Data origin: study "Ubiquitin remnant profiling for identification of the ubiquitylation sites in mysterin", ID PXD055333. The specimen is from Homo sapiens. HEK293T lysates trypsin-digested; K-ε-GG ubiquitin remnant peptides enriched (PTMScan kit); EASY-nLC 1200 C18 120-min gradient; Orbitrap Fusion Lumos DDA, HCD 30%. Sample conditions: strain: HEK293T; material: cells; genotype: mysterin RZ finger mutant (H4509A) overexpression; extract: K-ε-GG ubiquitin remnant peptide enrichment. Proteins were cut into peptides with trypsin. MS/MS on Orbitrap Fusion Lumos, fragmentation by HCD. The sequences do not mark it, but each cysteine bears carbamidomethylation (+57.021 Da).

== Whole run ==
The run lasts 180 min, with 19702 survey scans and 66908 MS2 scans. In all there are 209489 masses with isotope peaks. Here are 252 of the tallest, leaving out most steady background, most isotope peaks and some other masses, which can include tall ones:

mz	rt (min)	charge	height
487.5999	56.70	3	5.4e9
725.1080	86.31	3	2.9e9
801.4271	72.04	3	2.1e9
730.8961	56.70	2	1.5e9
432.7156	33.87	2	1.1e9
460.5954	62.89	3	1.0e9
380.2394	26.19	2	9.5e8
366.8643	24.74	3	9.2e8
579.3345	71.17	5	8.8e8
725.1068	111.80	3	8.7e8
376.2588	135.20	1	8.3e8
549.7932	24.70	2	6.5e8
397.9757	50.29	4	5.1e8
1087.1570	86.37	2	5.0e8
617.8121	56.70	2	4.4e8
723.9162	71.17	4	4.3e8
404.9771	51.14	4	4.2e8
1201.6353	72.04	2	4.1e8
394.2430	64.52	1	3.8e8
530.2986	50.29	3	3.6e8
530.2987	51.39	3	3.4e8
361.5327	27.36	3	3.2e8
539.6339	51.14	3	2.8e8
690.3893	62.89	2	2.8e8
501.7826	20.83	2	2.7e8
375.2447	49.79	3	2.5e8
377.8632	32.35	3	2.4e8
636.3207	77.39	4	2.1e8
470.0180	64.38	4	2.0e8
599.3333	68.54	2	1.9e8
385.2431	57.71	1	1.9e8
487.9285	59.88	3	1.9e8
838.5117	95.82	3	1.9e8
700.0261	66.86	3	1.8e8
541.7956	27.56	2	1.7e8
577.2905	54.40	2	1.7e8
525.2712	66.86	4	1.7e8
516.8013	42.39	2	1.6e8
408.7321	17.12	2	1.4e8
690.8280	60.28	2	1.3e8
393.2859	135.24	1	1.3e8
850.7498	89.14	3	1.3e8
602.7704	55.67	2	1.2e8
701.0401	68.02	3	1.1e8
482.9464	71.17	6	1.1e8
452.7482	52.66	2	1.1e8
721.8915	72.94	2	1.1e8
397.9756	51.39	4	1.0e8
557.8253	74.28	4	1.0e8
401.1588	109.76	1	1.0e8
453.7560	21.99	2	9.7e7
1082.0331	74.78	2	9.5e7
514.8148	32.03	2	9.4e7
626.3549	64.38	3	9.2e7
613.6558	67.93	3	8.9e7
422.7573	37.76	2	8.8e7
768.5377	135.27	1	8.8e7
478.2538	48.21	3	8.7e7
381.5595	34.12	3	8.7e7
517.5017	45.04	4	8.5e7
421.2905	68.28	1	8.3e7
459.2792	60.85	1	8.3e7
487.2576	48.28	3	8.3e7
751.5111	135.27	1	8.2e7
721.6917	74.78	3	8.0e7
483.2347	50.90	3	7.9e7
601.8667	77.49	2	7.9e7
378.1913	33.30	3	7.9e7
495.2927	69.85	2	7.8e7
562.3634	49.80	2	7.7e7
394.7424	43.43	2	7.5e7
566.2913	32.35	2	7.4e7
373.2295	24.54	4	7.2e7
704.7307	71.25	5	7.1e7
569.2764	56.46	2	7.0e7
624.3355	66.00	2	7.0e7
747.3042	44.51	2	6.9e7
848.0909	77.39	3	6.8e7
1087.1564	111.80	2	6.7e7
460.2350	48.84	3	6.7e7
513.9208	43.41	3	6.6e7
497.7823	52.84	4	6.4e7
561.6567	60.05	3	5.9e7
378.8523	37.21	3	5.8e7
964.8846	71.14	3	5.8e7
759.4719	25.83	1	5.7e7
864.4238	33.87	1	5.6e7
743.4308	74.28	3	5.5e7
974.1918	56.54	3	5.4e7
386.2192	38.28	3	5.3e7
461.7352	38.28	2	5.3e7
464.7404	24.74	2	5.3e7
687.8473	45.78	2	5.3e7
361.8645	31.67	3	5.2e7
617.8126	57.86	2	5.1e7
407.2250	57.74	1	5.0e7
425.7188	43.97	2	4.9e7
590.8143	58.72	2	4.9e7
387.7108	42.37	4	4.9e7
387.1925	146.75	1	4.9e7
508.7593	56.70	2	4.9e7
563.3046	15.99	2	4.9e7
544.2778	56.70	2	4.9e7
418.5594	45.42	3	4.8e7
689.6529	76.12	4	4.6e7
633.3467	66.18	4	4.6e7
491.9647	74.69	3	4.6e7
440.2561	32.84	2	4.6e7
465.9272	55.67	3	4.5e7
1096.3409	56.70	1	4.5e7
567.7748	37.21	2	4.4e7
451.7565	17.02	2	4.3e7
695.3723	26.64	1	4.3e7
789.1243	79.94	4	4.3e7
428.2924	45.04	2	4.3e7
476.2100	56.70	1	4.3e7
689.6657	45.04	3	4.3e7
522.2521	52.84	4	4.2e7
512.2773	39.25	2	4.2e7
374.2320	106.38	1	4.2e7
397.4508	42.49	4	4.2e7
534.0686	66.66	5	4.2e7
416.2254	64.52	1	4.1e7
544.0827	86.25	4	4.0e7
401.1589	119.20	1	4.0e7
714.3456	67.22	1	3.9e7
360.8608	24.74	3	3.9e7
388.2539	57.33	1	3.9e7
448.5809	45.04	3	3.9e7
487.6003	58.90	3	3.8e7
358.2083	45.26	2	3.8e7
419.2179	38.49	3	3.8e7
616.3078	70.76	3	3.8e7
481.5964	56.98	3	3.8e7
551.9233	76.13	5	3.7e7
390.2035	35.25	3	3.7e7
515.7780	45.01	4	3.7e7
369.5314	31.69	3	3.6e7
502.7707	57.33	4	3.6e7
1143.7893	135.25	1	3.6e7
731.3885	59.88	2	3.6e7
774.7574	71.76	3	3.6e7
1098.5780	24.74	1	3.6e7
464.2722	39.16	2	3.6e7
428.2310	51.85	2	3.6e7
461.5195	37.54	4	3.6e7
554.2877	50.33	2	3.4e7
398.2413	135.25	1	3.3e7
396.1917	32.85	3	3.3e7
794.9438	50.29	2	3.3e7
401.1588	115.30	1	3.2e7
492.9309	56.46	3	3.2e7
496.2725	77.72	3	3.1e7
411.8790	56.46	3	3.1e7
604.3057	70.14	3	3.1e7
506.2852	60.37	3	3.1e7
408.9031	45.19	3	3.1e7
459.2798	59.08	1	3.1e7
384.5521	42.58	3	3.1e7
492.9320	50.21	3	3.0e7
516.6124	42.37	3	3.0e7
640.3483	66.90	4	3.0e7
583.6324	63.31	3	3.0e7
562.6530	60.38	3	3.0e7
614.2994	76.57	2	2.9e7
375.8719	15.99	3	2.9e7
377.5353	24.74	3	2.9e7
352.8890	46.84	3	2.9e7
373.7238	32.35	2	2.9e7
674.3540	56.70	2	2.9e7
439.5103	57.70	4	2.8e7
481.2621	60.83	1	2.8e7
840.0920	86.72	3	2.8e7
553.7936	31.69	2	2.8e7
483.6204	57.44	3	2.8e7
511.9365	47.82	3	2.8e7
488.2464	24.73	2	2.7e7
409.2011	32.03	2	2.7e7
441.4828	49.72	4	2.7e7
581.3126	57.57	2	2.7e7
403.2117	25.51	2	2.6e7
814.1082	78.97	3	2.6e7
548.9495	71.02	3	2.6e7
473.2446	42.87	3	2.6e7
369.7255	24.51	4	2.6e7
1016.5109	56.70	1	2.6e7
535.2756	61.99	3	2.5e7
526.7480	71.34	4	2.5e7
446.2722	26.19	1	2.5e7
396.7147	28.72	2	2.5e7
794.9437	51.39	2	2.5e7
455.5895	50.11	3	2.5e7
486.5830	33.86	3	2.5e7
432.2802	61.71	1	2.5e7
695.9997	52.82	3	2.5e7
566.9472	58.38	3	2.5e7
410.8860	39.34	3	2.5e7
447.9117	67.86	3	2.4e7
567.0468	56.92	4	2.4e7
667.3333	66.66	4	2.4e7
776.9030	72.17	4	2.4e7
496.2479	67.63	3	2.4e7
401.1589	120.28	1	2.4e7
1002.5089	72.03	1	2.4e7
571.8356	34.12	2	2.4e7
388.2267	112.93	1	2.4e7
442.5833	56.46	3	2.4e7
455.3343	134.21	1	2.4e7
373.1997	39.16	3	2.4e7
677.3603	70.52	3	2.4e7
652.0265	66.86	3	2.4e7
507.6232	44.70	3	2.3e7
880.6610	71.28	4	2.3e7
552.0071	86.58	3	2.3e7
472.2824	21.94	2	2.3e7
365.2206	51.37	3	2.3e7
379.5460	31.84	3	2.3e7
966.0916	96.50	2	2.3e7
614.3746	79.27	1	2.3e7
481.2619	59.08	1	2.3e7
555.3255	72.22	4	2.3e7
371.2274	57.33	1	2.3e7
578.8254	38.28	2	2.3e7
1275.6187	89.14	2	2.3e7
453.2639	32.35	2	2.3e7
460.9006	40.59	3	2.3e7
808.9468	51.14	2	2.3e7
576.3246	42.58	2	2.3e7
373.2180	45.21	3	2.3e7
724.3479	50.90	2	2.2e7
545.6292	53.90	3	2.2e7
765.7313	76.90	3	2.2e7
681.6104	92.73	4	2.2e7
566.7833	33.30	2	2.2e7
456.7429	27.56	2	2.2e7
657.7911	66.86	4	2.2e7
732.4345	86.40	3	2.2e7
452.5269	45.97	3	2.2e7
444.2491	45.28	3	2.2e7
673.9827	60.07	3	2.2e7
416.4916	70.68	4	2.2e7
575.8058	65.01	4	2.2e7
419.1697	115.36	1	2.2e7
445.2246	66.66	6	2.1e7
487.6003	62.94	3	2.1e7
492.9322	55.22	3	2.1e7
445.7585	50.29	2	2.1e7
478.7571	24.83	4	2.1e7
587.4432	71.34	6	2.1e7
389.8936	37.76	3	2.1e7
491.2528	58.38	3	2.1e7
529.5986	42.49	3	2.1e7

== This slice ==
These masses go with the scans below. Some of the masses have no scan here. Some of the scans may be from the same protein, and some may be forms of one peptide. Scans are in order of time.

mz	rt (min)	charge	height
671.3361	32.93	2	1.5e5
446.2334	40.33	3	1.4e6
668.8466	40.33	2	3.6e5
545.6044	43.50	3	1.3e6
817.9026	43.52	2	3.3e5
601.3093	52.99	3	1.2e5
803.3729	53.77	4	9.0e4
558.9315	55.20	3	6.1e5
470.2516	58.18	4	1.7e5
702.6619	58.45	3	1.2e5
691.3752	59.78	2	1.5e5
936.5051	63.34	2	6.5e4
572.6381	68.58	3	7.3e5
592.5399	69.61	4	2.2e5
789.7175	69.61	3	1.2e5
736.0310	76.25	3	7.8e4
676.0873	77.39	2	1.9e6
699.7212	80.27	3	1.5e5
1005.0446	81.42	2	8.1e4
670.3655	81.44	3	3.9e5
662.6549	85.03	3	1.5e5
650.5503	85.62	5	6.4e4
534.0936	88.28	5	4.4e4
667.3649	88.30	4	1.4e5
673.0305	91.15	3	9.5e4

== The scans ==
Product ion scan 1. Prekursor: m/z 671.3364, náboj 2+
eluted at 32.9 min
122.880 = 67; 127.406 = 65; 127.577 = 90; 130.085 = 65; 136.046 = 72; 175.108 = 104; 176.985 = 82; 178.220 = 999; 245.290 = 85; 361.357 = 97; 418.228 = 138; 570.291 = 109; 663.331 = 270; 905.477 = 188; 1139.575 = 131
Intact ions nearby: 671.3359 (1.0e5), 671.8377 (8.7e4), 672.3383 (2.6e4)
Shortlist:
1) TTSFK[GG]GTSPSSK - 0.90
From: BTB/POZ domain-containing adapter for CUL3-mediated RhoA degradation protein 3 (KCTD10, Q9H3F6)
Interpreted peaks:
130.09 y_1-NH3+
175.11 a_2+
418.23 y_4+
570.29 y_10++
663.33 y_7+
905.48 y_8+
1139.58 y_10+

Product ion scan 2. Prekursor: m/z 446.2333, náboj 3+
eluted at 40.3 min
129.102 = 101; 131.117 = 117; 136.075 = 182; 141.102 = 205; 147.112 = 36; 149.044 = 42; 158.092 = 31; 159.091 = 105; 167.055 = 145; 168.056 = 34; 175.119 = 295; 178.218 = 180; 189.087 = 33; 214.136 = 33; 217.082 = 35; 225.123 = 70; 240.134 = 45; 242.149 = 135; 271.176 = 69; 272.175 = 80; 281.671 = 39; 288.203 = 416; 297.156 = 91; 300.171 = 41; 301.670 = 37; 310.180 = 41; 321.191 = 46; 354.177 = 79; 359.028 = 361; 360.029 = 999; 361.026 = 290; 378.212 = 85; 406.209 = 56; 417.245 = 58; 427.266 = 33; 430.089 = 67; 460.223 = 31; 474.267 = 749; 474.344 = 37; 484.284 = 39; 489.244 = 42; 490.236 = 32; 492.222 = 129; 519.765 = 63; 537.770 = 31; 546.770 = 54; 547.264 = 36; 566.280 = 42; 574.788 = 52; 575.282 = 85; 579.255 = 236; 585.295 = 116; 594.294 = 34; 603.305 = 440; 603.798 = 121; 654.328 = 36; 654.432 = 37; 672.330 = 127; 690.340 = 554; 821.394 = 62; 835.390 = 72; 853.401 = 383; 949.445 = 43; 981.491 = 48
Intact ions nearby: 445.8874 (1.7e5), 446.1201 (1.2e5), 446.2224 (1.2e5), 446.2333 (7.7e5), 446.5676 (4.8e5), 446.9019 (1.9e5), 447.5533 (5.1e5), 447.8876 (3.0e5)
Shortlist:
1) IQK[GG]YSEGEIR - 0.99
From: Ubiquitin carboxyl-terminal hydrolase isozyme L5 (UCHL5, Q9Y5K5)
Interpreted peaks:
136.08 immonium Y
158.09 y_1-NH3+
175.12 y_1+
189.09 int(SE-CO)
217.08 int(SE)
225.12 b_2-NH3+
242.15 b_2+
271.18 y_2-NH3+
288.20 y_2+
378.21 int(K[GG]Y-CO)
406.21 int(K[GG]Y)
417.25 y_3+
474.27 y_4+
484.28 b_3+
585.30 y_5-H2O+
603.31 y_5+
672.33 y_6-H2O+
690.34 y_6+
835.39 y_7-H2O+
853.40 y_7+

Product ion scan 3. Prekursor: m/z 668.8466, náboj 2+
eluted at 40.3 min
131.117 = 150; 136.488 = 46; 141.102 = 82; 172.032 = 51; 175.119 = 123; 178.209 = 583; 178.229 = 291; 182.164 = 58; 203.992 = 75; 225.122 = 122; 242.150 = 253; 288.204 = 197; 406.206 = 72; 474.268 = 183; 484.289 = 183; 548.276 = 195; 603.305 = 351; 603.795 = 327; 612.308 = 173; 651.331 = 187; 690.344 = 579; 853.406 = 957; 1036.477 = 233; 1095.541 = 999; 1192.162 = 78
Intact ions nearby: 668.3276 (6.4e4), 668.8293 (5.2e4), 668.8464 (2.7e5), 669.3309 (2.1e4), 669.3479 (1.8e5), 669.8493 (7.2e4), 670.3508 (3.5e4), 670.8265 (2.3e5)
Same neutral mass as scan 2, at another charge and at about the same time. The peaks in common include scan 2's b_2+, b_3+, y_1+, y_2+, y_4+, y_5+, y_6+ and y_7+.
Shortlist:
1) IQK[GG]YSEGEIR - 0.99
From: Ubiquitin carboxyl-terminal hydrolase isozyme L5 (UCHL5, Q9Y5K5)
Interpreted peaks:
175.12 y_1+
225.12 b_2-NH3+
242.15 b_2+
288.20 y_2+
406.21 int(K[GG]Y)
474.27 y_4+
484.29 b_3+
548.28 y_8++
603.31 y_5+
603.80 y_9-NH3++
612.31 y_9++
690.34 y_6+
853.41 y_7+
1095.54 y_8+

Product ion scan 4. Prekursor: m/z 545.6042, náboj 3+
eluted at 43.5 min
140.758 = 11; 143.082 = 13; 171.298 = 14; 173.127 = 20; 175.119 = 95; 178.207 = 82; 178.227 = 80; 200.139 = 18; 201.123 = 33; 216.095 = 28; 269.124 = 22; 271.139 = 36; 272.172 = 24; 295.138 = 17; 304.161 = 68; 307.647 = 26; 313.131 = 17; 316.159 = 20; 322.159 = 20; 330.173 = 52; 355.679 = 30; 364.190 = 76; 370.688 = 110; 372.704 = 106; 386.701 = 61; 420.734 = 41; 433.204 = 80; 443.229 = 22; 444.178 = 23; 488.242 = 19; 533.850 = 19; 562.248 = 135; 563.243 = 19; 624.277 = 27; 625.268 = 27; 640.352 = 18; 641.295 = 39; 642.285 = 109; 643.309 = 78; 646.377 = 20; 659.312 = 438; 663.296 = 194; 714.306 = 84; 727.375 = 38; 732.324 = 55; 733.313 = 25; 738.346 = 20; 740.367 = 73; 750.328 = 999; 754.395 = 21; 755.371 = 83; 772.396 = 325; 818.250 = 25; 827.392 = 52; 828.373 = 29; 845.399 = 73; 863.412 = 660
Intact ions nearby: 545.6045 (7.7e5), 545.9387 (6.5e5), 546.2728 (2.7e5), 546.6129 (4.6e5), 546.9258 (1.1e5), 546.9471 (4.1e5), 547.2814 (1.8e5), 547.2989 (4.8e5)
Shortlist:
1) SK[GG]SQNILSTEEER - 0.99
From: MFS-type transporter SLC18B1 (SLC18B1, Q6NT16)
Interpreted peaks:
173.13 int(LS-CO)
175.12 y_1+
201.12 int(LS)
304.16 y_2+
386.70 b_6++
433.20 y_3+
443.23 int(SQNI)
562.25 y_4+
641.30 b_5-H2O+
642.29 b_5-NH3+
659.31 b_5+
663.30 y_5+
732.32 y_6-H2O+
750.33 y_6+
755.37 b_6-NH3+
772.40 b_6+
845.40 y_7-H2O+
863.41 y_7+

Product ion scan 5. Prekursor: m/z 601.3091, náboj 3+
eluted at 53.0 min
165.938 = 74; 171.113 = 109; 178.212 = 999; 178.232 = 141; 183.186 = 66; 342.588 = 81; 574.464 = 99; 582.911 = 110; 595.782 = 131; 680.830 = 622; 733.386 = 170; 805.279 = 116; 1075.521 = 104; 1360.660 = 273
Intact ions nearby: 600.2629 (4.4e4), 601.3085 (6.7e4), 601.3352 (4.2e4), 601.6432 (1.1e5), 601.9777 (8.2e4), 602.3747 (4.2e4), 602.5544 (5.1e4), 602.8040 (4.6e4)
Shortlist:
1) VASALPGMENVQEK[GG]SK - 0.85
From: Ras-related protein Rab-6B (RAB6B, Q9NRW1)
Interpreted peaks:
171.11 b_2+
680.83 y_11++
733.39 y_5+
1075.52 y_8+
1360.66 y_11+

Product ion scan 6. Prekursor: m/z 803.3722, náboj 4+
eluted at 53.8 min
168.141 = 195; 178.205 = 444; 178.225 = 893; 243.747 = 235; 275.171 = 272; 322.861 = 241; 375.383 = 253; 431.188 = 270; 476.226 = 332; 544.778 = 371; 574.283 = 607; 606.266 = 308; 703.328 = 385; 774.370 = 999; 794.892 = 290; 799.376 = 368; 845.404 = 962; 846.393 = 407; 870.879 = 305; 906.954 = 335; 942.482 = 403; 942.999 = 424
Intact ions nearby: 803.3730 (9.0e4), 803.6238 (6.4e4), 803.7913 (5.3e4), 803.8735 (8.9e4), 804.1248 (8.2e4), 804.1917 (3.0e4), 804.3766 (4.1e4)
Shortlist: no reliable match

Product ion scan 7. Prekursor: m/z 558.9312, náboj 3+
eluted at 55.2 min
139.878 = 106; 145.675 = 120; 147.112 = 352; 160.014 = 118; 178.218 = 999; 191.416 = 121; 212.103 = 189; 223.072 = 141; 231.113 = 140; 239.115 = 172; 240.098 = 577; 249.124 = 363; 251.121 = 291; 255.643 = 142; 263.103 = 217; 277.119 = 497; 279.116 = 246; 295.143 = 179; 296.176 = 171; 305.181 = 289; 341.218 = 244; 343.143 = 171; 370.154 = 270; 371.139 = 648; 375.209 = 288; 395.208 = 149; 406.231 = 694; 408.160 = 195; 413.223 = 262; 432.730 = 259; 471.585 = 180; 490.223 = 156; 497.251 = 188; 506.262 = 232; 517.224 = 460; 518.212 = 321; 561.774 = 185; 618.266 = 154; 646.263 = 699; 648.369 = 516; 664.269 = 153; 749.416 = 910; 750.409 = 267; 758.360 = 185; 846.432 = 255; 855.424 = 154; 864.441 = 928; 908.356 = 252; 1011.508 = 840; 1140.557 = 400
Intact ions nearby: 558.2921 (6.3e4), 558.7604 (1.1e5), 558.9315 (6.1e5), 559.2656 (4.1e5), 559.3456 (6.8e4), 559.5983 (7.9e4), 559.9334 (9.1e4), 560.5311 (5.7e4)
Shortlist:
1) QQMFEFDTK[GG]TSAK - 0.99
From: Ubiquitin carboxyl-terminal hydrolase isozyme L5 (UCHL5, Q9Y5K5)
Interpreted peaks:
147.11 y_1+
239.12 b_2-H2O+
240.10 b_2-NH3+
249.12 int(FE-CO)
251.12 int(MF-CO)
263.10 int(FD)
277.12 int(FE)
279.12 int(MF)
305.18 y_3+
370.15 b_3-H2O+
371.14 b_3-NH3+
375.21 y_6++
406.23 y_4+
408.16 int(MFE)
432.73 y_7++
497.25 y_8-H2O++
506.26 y_8++
517.22 b_4-H2O+
518.21 b_4-NH3+
561.77 y_9-H2O++
646.26 b_5-H2O+
648.37 y_5+
664.27 b_5+
749.42 y_6+
846.43 y_7-H2O+
864.44 y_7+
908.36 b_7-H2O+
1011.51 y_8+
1140.56 y_9+

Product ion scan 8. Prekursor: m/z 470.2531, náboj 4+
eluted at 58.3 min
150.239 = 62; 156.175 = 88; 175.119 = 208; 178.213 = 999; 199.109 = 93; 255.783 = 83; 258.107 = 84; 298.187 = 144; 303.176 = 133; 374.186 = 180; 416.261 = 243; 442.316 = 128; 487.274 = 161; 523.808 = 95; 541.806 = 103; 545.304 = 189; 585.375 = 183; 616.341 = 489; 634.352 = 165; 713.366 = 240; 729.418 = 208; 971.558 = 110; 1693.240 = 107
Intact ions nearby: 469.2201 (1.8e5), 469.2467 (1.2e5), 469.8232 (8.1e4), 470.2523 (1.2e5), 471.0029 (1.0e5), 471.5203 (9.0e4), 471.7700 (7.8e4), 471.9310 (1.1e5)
Shortlist:
1) K[GG]MIYEQK[GG]IAELQR - 0.90
From: Ubiquitin carboxyl-terminal hydrolase isozyme L5 (UCHL5, Q9Y5K5)
Interpreted peaks:
175.12 y_1+
258.11 int(EQ)
303.18 y_2+
374.19 b_2+
416.26 y_3+
487.27 b_3+
541.81 y_8-NH3++
545.30 y_4+
616.34 y_5+
729.42 y_6+
971.56 y_7+

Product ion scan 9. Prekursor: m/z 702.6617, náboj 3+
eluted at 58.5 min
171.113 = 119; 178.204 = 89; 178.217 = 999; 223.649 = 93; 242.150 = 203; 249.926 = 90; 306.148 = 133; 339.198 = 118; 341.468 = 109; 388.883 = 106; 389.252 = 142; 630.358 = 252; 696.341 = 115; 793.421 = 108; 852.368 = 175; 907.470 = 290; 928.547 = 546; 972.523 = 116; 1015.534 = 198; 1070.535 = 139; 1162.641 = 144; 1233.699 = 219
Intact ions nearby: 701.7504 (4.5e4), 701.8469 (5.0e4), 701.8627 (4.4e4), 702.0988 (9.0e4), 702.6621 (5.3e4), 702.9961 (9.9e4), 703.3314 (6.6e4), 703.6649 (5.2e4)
Shortlist:
1) K[GG]NYMSNPSYNYEIVNR - 0.90
From: Cytoplasmic dynein 1 heavy chain 1 (DYNC1H1, Q14204)
Interpreted peaks:
630.36 y_5+
793.42 y_6+
852.37 b_6+
907.47 y_7+
1070.54 y_8+

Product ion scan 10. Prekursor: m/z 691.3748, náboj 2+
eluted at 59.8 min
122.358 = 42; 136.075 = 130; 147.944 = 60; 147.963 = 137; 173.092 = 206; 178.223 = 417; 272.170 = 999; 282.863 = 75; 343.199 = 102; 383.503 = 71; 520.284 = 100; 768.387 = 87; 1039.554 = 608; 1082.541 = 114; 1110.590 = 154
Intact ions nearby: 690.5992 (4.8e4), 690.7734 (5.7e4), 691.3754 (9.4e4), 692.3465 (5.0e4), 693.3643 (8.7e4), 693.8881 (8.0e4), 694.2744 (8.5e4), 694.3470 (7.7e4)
Shortlist:
1) TAVAPSAVNLADPR - 0.60
From: Serine/arginine repetitive matrix protein 2 (SRRM2, Q9UQ35), if the peptide is right
Interpreted peaks:
173.09 b_2+
272.17 y_2+
343.20 b_4+
520.28 y_10++
1039.55 y_10+
1110.59 b_12+

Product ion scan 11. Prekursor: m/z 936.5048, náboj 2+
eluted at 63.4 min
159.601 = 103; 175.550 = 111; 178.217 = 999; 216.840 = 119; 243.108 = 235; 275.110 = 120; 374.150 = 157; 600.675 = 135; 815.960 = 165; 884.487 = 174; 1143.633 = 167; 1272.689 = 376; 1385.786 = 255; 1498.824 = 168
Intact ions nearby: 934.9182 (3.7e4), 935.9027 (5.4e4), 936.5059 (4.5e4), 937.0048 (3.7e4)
Shortlist:
1) NQMLIEEEVQKLK[GG]R - 0.55
2) NQMLIEEEVQK[GG]LKR - 0.35
From: Ubiquitin carboxyl-terminal hydrolase isozyme L5 (UCHL5, Q9Y5K5)
Interpreted peaks for the leading candidate:
243.11 b_2+
374.15 b_3+
1143.63 y_8+
1272.69 y_9+
1385.79 y_10+

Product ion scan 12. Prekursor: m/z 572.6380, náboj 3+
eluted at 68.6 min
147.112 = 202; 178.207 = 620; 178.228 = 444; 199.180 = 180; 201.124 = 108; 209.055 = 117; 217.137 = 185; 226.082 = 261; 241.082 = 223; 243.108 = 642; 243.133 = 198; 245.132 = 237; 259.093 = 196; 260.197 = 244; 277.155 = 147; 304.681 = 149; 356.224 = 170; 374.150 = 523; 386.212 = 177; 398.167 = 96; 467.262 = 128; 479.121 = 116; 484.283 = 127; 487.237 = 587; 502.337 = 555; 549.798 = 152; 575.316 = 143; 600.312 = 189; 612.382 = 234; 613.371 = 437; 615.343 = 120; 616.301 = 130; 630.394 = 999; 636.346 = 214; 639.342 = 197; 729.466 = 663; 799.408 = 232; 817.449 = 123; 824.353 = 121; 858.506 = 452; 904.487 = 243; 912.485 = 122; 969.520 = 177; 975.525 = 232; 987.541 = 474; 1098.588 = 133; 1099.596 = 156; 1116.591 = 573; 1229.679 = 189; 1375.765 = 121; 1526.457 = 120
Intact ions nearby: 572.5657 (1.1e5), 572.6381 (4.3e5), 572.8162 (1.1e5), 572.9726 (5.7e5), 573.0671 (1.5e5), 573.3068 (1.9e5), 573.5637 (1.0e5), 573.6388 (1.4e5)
Shortlist:
1) NQMLIEEEVQK[GG]LK - 0.99
From: Ubiquitin carboxyl-terminal hydrolase isozyme L5 (UCHL5, Q9Y5K5)
Interpreted peaks:
147.11 y_1+
217.14 int(ML-CO)
226.08 b_2-NH3+
241.08 int(EE-H2O)
243.11 b_2+
243.13 int(IE)
245.13 int(ML)
259.09 int(EE)
260.20 y_2+
374.15 b_3+
487.24 b_4+
502.34 y_3+
549.80 y_8-H2O++
600.31 b_5+
612.38 y_4-H2O+
613.37 y_4-NH3+
615.34 y_9++
630.39 y_4+
729.47 y_5+
858.51 y_6+
987.54 y_7+
1098.59 y_8-H2O+
1099.60 y_8-H2O+ iso1
1116.59 y_8+
1229.68 y_9+

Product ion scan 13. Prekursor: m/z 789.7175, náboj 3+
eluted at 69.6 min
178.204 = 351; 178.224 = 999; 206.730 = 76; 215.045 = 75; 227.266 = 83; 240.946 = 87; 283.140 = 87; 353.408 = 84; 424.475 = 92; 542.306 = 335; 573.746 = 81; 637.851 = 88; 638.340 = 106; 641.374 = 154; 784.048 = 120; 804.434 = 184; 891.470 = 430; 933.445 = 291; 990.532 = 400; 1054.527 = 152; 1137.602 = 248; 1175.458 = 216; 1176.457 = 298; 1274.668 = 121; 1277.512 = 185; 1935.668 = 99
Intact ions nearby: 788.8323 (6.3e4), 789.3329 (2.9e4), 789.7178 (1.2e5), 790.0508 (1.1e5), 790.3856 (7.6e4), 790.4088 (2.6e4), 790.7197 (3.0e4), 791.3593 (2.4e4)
Shortlist:
1) TSAK[GG]EEDAFHFVSYVPVNGR - 0.90
From: Ubiquitin carboxyl-terminal hydrolase isozyme L5 (UCHL5, Q9Y5K5)
Interpreted peaks:
542.31 y_5+
641.37 y_6+
784.05 precursor-NH3+++
804.43 y_7+
891.47 y_8+
933.45 y_16++
990.53 y_9+
1054.53 y_17++
1137.60 y_10+
1274.67 y_11+

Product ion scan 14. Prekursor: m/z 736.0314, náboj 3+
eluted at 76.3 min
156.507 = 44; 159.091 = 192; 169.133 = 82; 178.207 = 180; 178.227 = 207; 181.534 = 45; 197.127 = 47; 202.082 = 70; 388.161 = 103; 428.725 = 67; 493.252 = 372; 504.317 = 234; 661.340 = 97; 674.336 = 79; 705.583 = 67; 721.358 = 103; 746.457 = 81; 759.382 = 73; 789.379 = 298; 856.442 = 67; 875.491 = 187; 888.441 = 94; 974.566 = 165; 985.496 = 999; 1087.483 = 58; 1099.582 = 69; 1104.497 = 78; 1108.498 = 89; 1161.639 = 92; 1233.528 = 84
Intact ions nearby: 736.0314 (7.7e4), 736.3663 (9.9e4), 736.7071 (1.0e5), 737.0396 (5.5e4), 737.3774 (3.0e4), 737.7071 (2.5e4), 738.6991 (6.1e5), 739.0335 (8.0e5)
Shortlist:
1) SNWLSK[GG]DYIPVDQEELR - 0.90
From: Cytoplasmic dynein 1 heavy chain 1 (DYNC1H1, Q14204)
Interpreted peaks:
159.09 immonium W
169.13 int(PV-CO)
197.13 int(PV)
202.08 b_2+
388.16 b_3+
493.25 y_8++
674.34 y_5+
789.38 y_6+
888.44 y_7+
985.50 y_8+
1108.50 b_8+

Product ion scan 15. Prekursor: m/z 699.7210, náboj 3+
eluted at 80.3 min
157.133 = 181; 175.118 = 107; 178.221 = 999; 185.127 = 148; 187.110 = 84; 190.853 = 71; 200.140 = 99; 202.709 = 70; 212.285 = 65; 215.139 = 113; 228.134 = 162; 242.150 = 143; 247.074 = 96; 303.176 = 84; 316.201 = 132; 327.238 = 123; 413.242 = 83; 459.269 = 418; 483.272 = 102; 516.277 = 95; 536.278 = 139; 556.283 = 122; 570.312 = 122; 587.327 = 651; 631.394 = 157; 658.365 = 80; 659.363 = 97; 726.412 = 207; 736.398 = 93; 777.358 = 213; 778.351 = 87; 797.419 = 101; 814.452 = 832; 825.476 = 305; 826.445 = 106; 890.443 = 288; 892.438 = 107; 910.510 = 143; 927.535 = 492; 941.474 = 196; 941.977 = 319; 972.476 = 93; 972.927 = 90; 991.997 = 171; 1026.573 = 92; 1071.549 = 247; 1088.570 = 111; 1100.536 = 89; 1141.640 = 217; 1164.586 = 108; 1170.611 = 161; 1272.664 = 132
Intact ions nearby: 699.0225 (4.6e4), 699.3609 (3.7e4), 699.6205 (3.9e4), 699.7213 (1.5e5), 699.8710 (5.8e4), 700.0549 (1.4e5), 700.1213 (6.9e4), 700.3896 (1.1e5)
Shortlist:
1) VSK[GG]SPLVMDVLNIQGVQR - 0.99
From: Cytoplasmic dynein 1 heavy chain 1 (DYNC1H1, Q14204)
Interpreted peaks:
175.12 y_1+
187.11 b_2+
200.14 int(LN-CO)
228.13 int(LN)
242.15 int(IQ)
247.07 int(MD)
303.18 y_2+
413.24 b_7++
459.27 y_4+
516.28 b_4+
536.28 b_9++
556.28 int(PLVMD)
587.33 y_5+
726.41 b_6+
797.42 y_7-NH3+
814.45 y_7+
825.48 b_7+
826.45 y_15-NH3++
910.51 y_8-NH3+
927.54 y_8+
1071.55 b_9+
1141.64 y_10+
1170.61 b_10+
1272.66 y_11+

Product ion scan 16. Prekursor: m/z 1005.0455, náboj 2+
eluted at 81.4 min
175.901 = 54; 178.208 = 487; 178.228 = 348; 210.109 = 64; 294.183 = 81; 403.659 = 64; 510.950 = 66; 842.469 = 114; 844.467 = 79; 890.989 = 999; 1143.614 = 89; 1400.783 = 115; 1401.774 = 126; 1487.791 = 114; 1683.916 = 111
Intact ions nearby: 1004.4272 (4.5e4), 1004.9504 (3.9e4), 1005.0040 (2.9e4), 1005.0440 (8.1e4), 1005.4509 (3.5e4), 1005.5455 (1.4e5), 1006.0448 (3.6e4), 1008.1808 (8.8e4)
Shortlist:
1) DLPPVSGSIIWAK[GG]QIDR - 0.90
From: Cytoplasmic dynein 1 heavy chain 1 (DYNC1H1, Q14204)
Interpreted peaks:
294.18 int(PPV)
842.47 y_14++
844.47 y_6+
890.99 y_15++
1143.61 y_8+
1400.78 y_11+
1487.79 y_12+
1683.92 y_14+

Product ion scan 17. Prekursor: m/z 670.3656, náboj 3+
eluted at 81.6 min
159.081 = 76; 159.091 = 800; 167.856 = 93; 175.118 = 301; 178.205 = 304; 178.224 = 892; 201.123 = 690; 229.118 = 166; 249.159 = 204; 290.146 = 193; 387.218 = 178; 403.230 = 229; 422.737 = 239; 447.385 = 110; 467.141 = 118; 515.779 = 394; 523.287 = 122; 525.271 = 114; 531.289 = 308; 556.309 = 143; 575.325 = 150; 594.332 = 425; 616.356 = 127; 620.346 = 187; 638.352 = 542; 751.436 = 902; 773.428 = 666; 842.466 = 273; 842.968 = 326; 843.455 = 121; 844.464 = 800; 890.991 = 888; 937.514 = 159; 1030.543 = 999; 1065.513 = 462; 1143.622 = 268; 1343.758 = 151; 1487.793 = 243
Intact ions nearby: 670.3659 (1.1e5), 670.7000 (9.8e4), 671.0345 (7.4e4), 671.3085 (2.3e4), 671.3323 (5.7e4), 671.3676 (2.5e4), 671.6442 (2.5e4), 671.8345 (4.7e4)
The same neutral mass as scan 16, at another charge and at about the same time. Recurring here: scan 16's y_6+, y_8+, y_12+, y_14++ and y_15++.
Shortlist:
1) DLPPVSGSIIWAK[GG]QIDR - 0.99
From: Cytoplasmic dynein 1 heavy chain 1 (DYNC1H1, Q14204)
Interpreted peaks:
159.09 immonium W
175.12 y_1+
201.12 a_2+
229.12 b_2+
290.15 y_2+
387.22 y_5++
403.23 y_3+
422.74 y_6++
515.78 y_7++
525.27 int(PPVSGS)
531.29 y_4+
594.33 y_15+++
620.35 y_9-NH3++
773.43 y_5+
842.47 y_14++
842.97 y_14++ iso1
844.46 y_6+
890.99 y_15++
1030.54 y_7+
1143.62 y_8+
1343.76 y_10+
1487.79 y_12+

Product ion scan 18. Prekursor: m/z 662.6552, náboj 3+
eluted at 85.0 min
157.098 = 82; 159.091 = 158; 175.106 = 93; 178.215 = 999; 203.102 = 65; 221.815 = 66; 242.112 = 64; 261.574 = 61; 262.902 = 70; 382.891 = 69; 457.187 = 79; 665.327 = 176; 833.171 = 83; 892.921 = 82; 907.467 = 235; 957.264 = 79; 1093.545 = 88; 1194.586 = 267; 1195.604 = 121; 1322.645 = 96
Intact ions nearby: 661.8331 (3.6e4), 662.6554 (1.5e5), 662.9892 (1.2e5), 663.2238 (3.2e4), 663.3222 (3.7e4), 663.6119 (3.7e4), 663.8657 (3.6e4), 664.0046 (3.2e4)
Shortlist:
1) TTGAFWQTWK[GG]DFEVR - 0.90
From: Pre-mRNA-splicing factor SYF1 (XAB2, Q9HCS7)
Interpreted peaks:
159.09 immonium W
175.11 a_2+
203.10 b_2+
242.11 b_3-H2O+
665.33 y_5+
907.47 y_6+
1093.55 y_7+
1194.59 y_8+
1322.65 y_9+

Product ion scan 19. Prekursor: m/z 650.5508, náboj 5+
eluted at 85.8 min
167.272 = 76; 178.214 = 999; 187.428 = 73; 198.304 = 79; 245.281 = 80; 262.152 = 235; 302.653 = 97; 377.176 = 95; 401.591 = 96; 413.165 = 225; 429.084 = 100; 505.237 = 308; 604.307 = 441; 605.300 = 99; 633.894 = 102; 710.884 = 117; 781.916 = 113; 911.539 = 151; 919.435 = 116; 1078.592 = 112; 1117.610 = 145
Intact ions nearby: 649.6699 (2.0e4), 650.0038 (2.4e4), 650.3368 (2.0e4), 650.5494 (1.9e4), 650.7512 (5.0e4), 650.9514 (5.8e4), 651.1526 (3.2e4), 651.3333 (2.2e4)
Shortlist:
1) LKPVHGLIFLFK[GG]WQPGEEPAGSVVQDSR - 0.35
2) LK[GG]PVHGLIFLFKWQPGEEPAGSVVQDSR - 0.25
From: Ubiquitin carboxyl-terminal hydrolase isozyme L5 (UCHL5, Q9Y5K5), if the peptide is right
Interpreted peaks for the leading candidate:
262.15 y_2+
302.65 y_5++
377.18 y_3+
413.17 int(PGEE)
505.24 y_4+
604.31 y_5+
911.54 b_14++
1117.61 b_18++

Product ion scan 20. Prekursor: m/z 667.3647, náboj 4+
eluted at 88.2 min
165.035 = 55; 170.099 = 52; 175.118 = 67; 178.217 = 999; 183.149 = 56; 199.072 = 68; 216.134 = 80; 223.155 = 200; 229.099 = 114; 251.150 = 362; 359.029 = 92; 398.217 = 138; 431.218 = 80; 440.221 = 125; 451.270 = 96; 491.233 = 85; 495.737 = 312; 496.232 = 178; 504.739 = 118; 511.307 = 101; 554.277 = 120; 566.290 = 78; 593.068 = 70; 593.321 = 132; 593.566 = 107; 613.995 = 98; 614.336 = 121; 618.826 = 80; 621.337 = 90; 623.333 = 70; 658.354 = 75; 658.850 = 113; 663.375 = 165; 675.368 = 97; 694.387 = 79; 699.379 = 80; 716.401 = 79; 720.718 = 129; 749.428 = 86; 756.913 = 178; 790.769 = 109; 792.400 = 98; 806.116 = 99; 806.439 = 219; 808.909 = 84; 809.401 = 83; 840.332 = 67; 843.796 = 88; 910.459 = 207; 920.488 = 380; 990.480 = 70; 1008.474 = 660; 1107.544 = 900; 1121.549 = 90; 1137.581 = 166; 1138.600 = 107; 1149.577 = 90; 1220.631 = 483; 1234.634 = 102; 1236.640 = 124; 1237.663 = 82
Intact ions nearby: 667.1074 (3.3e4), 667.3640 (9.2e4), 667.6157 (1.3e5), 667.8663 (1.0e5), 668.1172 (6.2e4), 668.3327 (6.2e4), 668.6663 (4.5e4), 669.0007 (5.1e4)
Shortlist:
1) HLFLTSKPMVYLVNLSEKDYIR - 0.99
From: Obg-like ATPase 1 (OLA1, Q9NTK5)
Interpreted peaks:
175.12 y_1+
223.16 a_2+
251.15 b_2+
398.22 b_3+
451.27 y_3+
491.23 int(PMVY)
511.31 b_4+
566.29 y_4+
614.00 y_15+++
618.83 y_10++
658.35 b_17+++
675.37 y_11++
694.39 y_5+
699.38 b_6+
756.91 y_12++
806.12 y_20+++
806.44 y_13++
843.80 y_21+++
910.46 y_7+
920.49 y_15++
1137.58 y_9+
1236.64 y_10+
1237.66 b_21-H2O++

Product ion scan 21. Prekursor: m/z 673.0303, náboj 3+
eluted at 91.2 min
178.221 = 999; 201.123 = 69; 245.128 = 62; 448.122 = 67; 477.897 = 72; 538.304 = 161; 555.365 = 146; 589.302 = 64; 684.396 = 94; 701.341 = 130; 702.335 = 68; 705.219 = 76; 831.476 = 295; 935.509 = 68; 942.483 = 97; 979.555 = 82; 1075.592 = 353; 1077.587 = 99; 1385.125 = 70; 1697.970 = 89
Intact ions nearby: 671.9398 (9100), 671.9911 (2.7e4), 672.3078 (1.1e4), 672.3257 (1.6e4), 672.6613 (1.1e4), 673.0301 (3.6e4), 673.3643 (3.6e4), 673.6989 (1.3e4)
Shortlist:
1) LK[GG]DETLQPFFEGLLPR - 0.90
From: Pre-mRNA-splicing factor CWC22 homolog (CWC22, Q9HCG8)
Interpreted peaks:
245.13 int(PF)
538.30 y_9++
555.37 y_5+
684.40 y_6+
701.34 b_5+
831.48 y_7+
942.48 b_7+
1075.59 y_9+

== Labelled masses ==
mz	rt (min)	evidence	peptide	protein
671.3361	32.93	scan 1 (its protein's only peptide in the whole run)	TTSFK[GG]GTSPSSK	KCTD10 (rests on one peptide)
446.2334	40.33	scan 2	IQK[GG]YSEGEIR	UCHL5
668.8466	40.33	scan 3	IQK[GG]YSEGEIR	UCHL5
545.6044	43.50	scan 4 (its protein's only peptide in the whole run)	SK[GG]SQNILSTEEER	SLC18B1 (rests on one peptide)
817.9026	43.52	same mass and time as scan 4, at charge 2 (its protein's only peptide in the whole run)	SK[GG]SQNILSTEEER	SLC18B1 (rests on one peptide)
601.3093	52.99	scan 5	VASALPGMENVQEK[GG]SK	RAB6B
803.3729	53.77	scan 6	unknown	-
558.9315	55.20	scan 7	QQMFEFDTK[GG]TSAK	UCHL5
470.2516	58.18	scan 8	K[GG]MIYEQK[GG]IAELQR	UCHL5
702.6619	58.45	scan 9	K[GG]NYMSNPSYNYEIVNR	DYNC1H1
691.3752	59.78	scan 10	TAVAPSAVNLADPR (uncertain)	SRRM2, if the peptide is right
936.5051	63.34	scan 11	NQMLIEEEVQKLK[GG]R (site uncertain)	UCHL5
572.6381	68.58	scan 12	NQMLIEEEVQK[GG]LK	UCHL5
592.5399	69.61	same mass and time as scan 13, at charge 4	TSAK[GG]EEDAFHFVSYVPVNGR	UCHL5
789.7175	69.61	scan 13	TSAK[GG]EEDAFHFVSYVPVNGR	UCHL5
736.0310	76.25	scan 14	SNWLSK[GG]DYIPVDQEELR	DYNC1H1
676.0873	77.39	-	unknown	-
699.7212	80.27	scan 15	VSK[GG]SPLVMDVLNIQGVQR	DYNC1H1
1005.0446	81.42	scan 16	DLPPVSGSIIWAK[GG]QIDR	DYNC1H1
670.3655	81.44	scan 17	DLPPVSGSIIWAK[GG]QIDR	DYNC1H1
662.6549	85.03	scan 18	TTGAFWQTWK[GG]DFEVR	XAB2
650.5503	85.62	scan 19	LKPVHGLIFLFK[GG]WQPGEEPAGSVVQDSR (only a guess)	UCHL5, if the peptide is right
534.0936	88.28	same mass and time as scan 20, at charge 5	HLFLTSKPMVYLVNLSEKDYIR	OLA1
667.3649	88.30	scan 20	HLFLTSKPMVYLVNLSEKDYIR	OLA1
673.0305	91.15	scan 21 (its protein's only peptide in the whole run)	LK[GG]DETLQPFFEGLLPR	CWC22 (rests on one peptide)

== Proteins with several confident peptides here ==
- Scans 2, 3, 7, 8, 11, 12 and 13: 6 peptides of Ubiquitin carboxyl-terminal hydrolase isozyme L5 (UCHL5, Q9Y5K5). These scans cover residues 146-174, 208-217, 228-240 and 267-280 of its 329 residues. Scan 19 may belong here too.
- Scans 9, 14, 15, 16 and 17: 4 peptides of Cytoplasmic dynein 1 heavy chain 1 (DYNC1H1, Q14204). These scans cover residues 640-656, 1582-1599, 2874-2890 and 3369-3384 of its 4646 residues.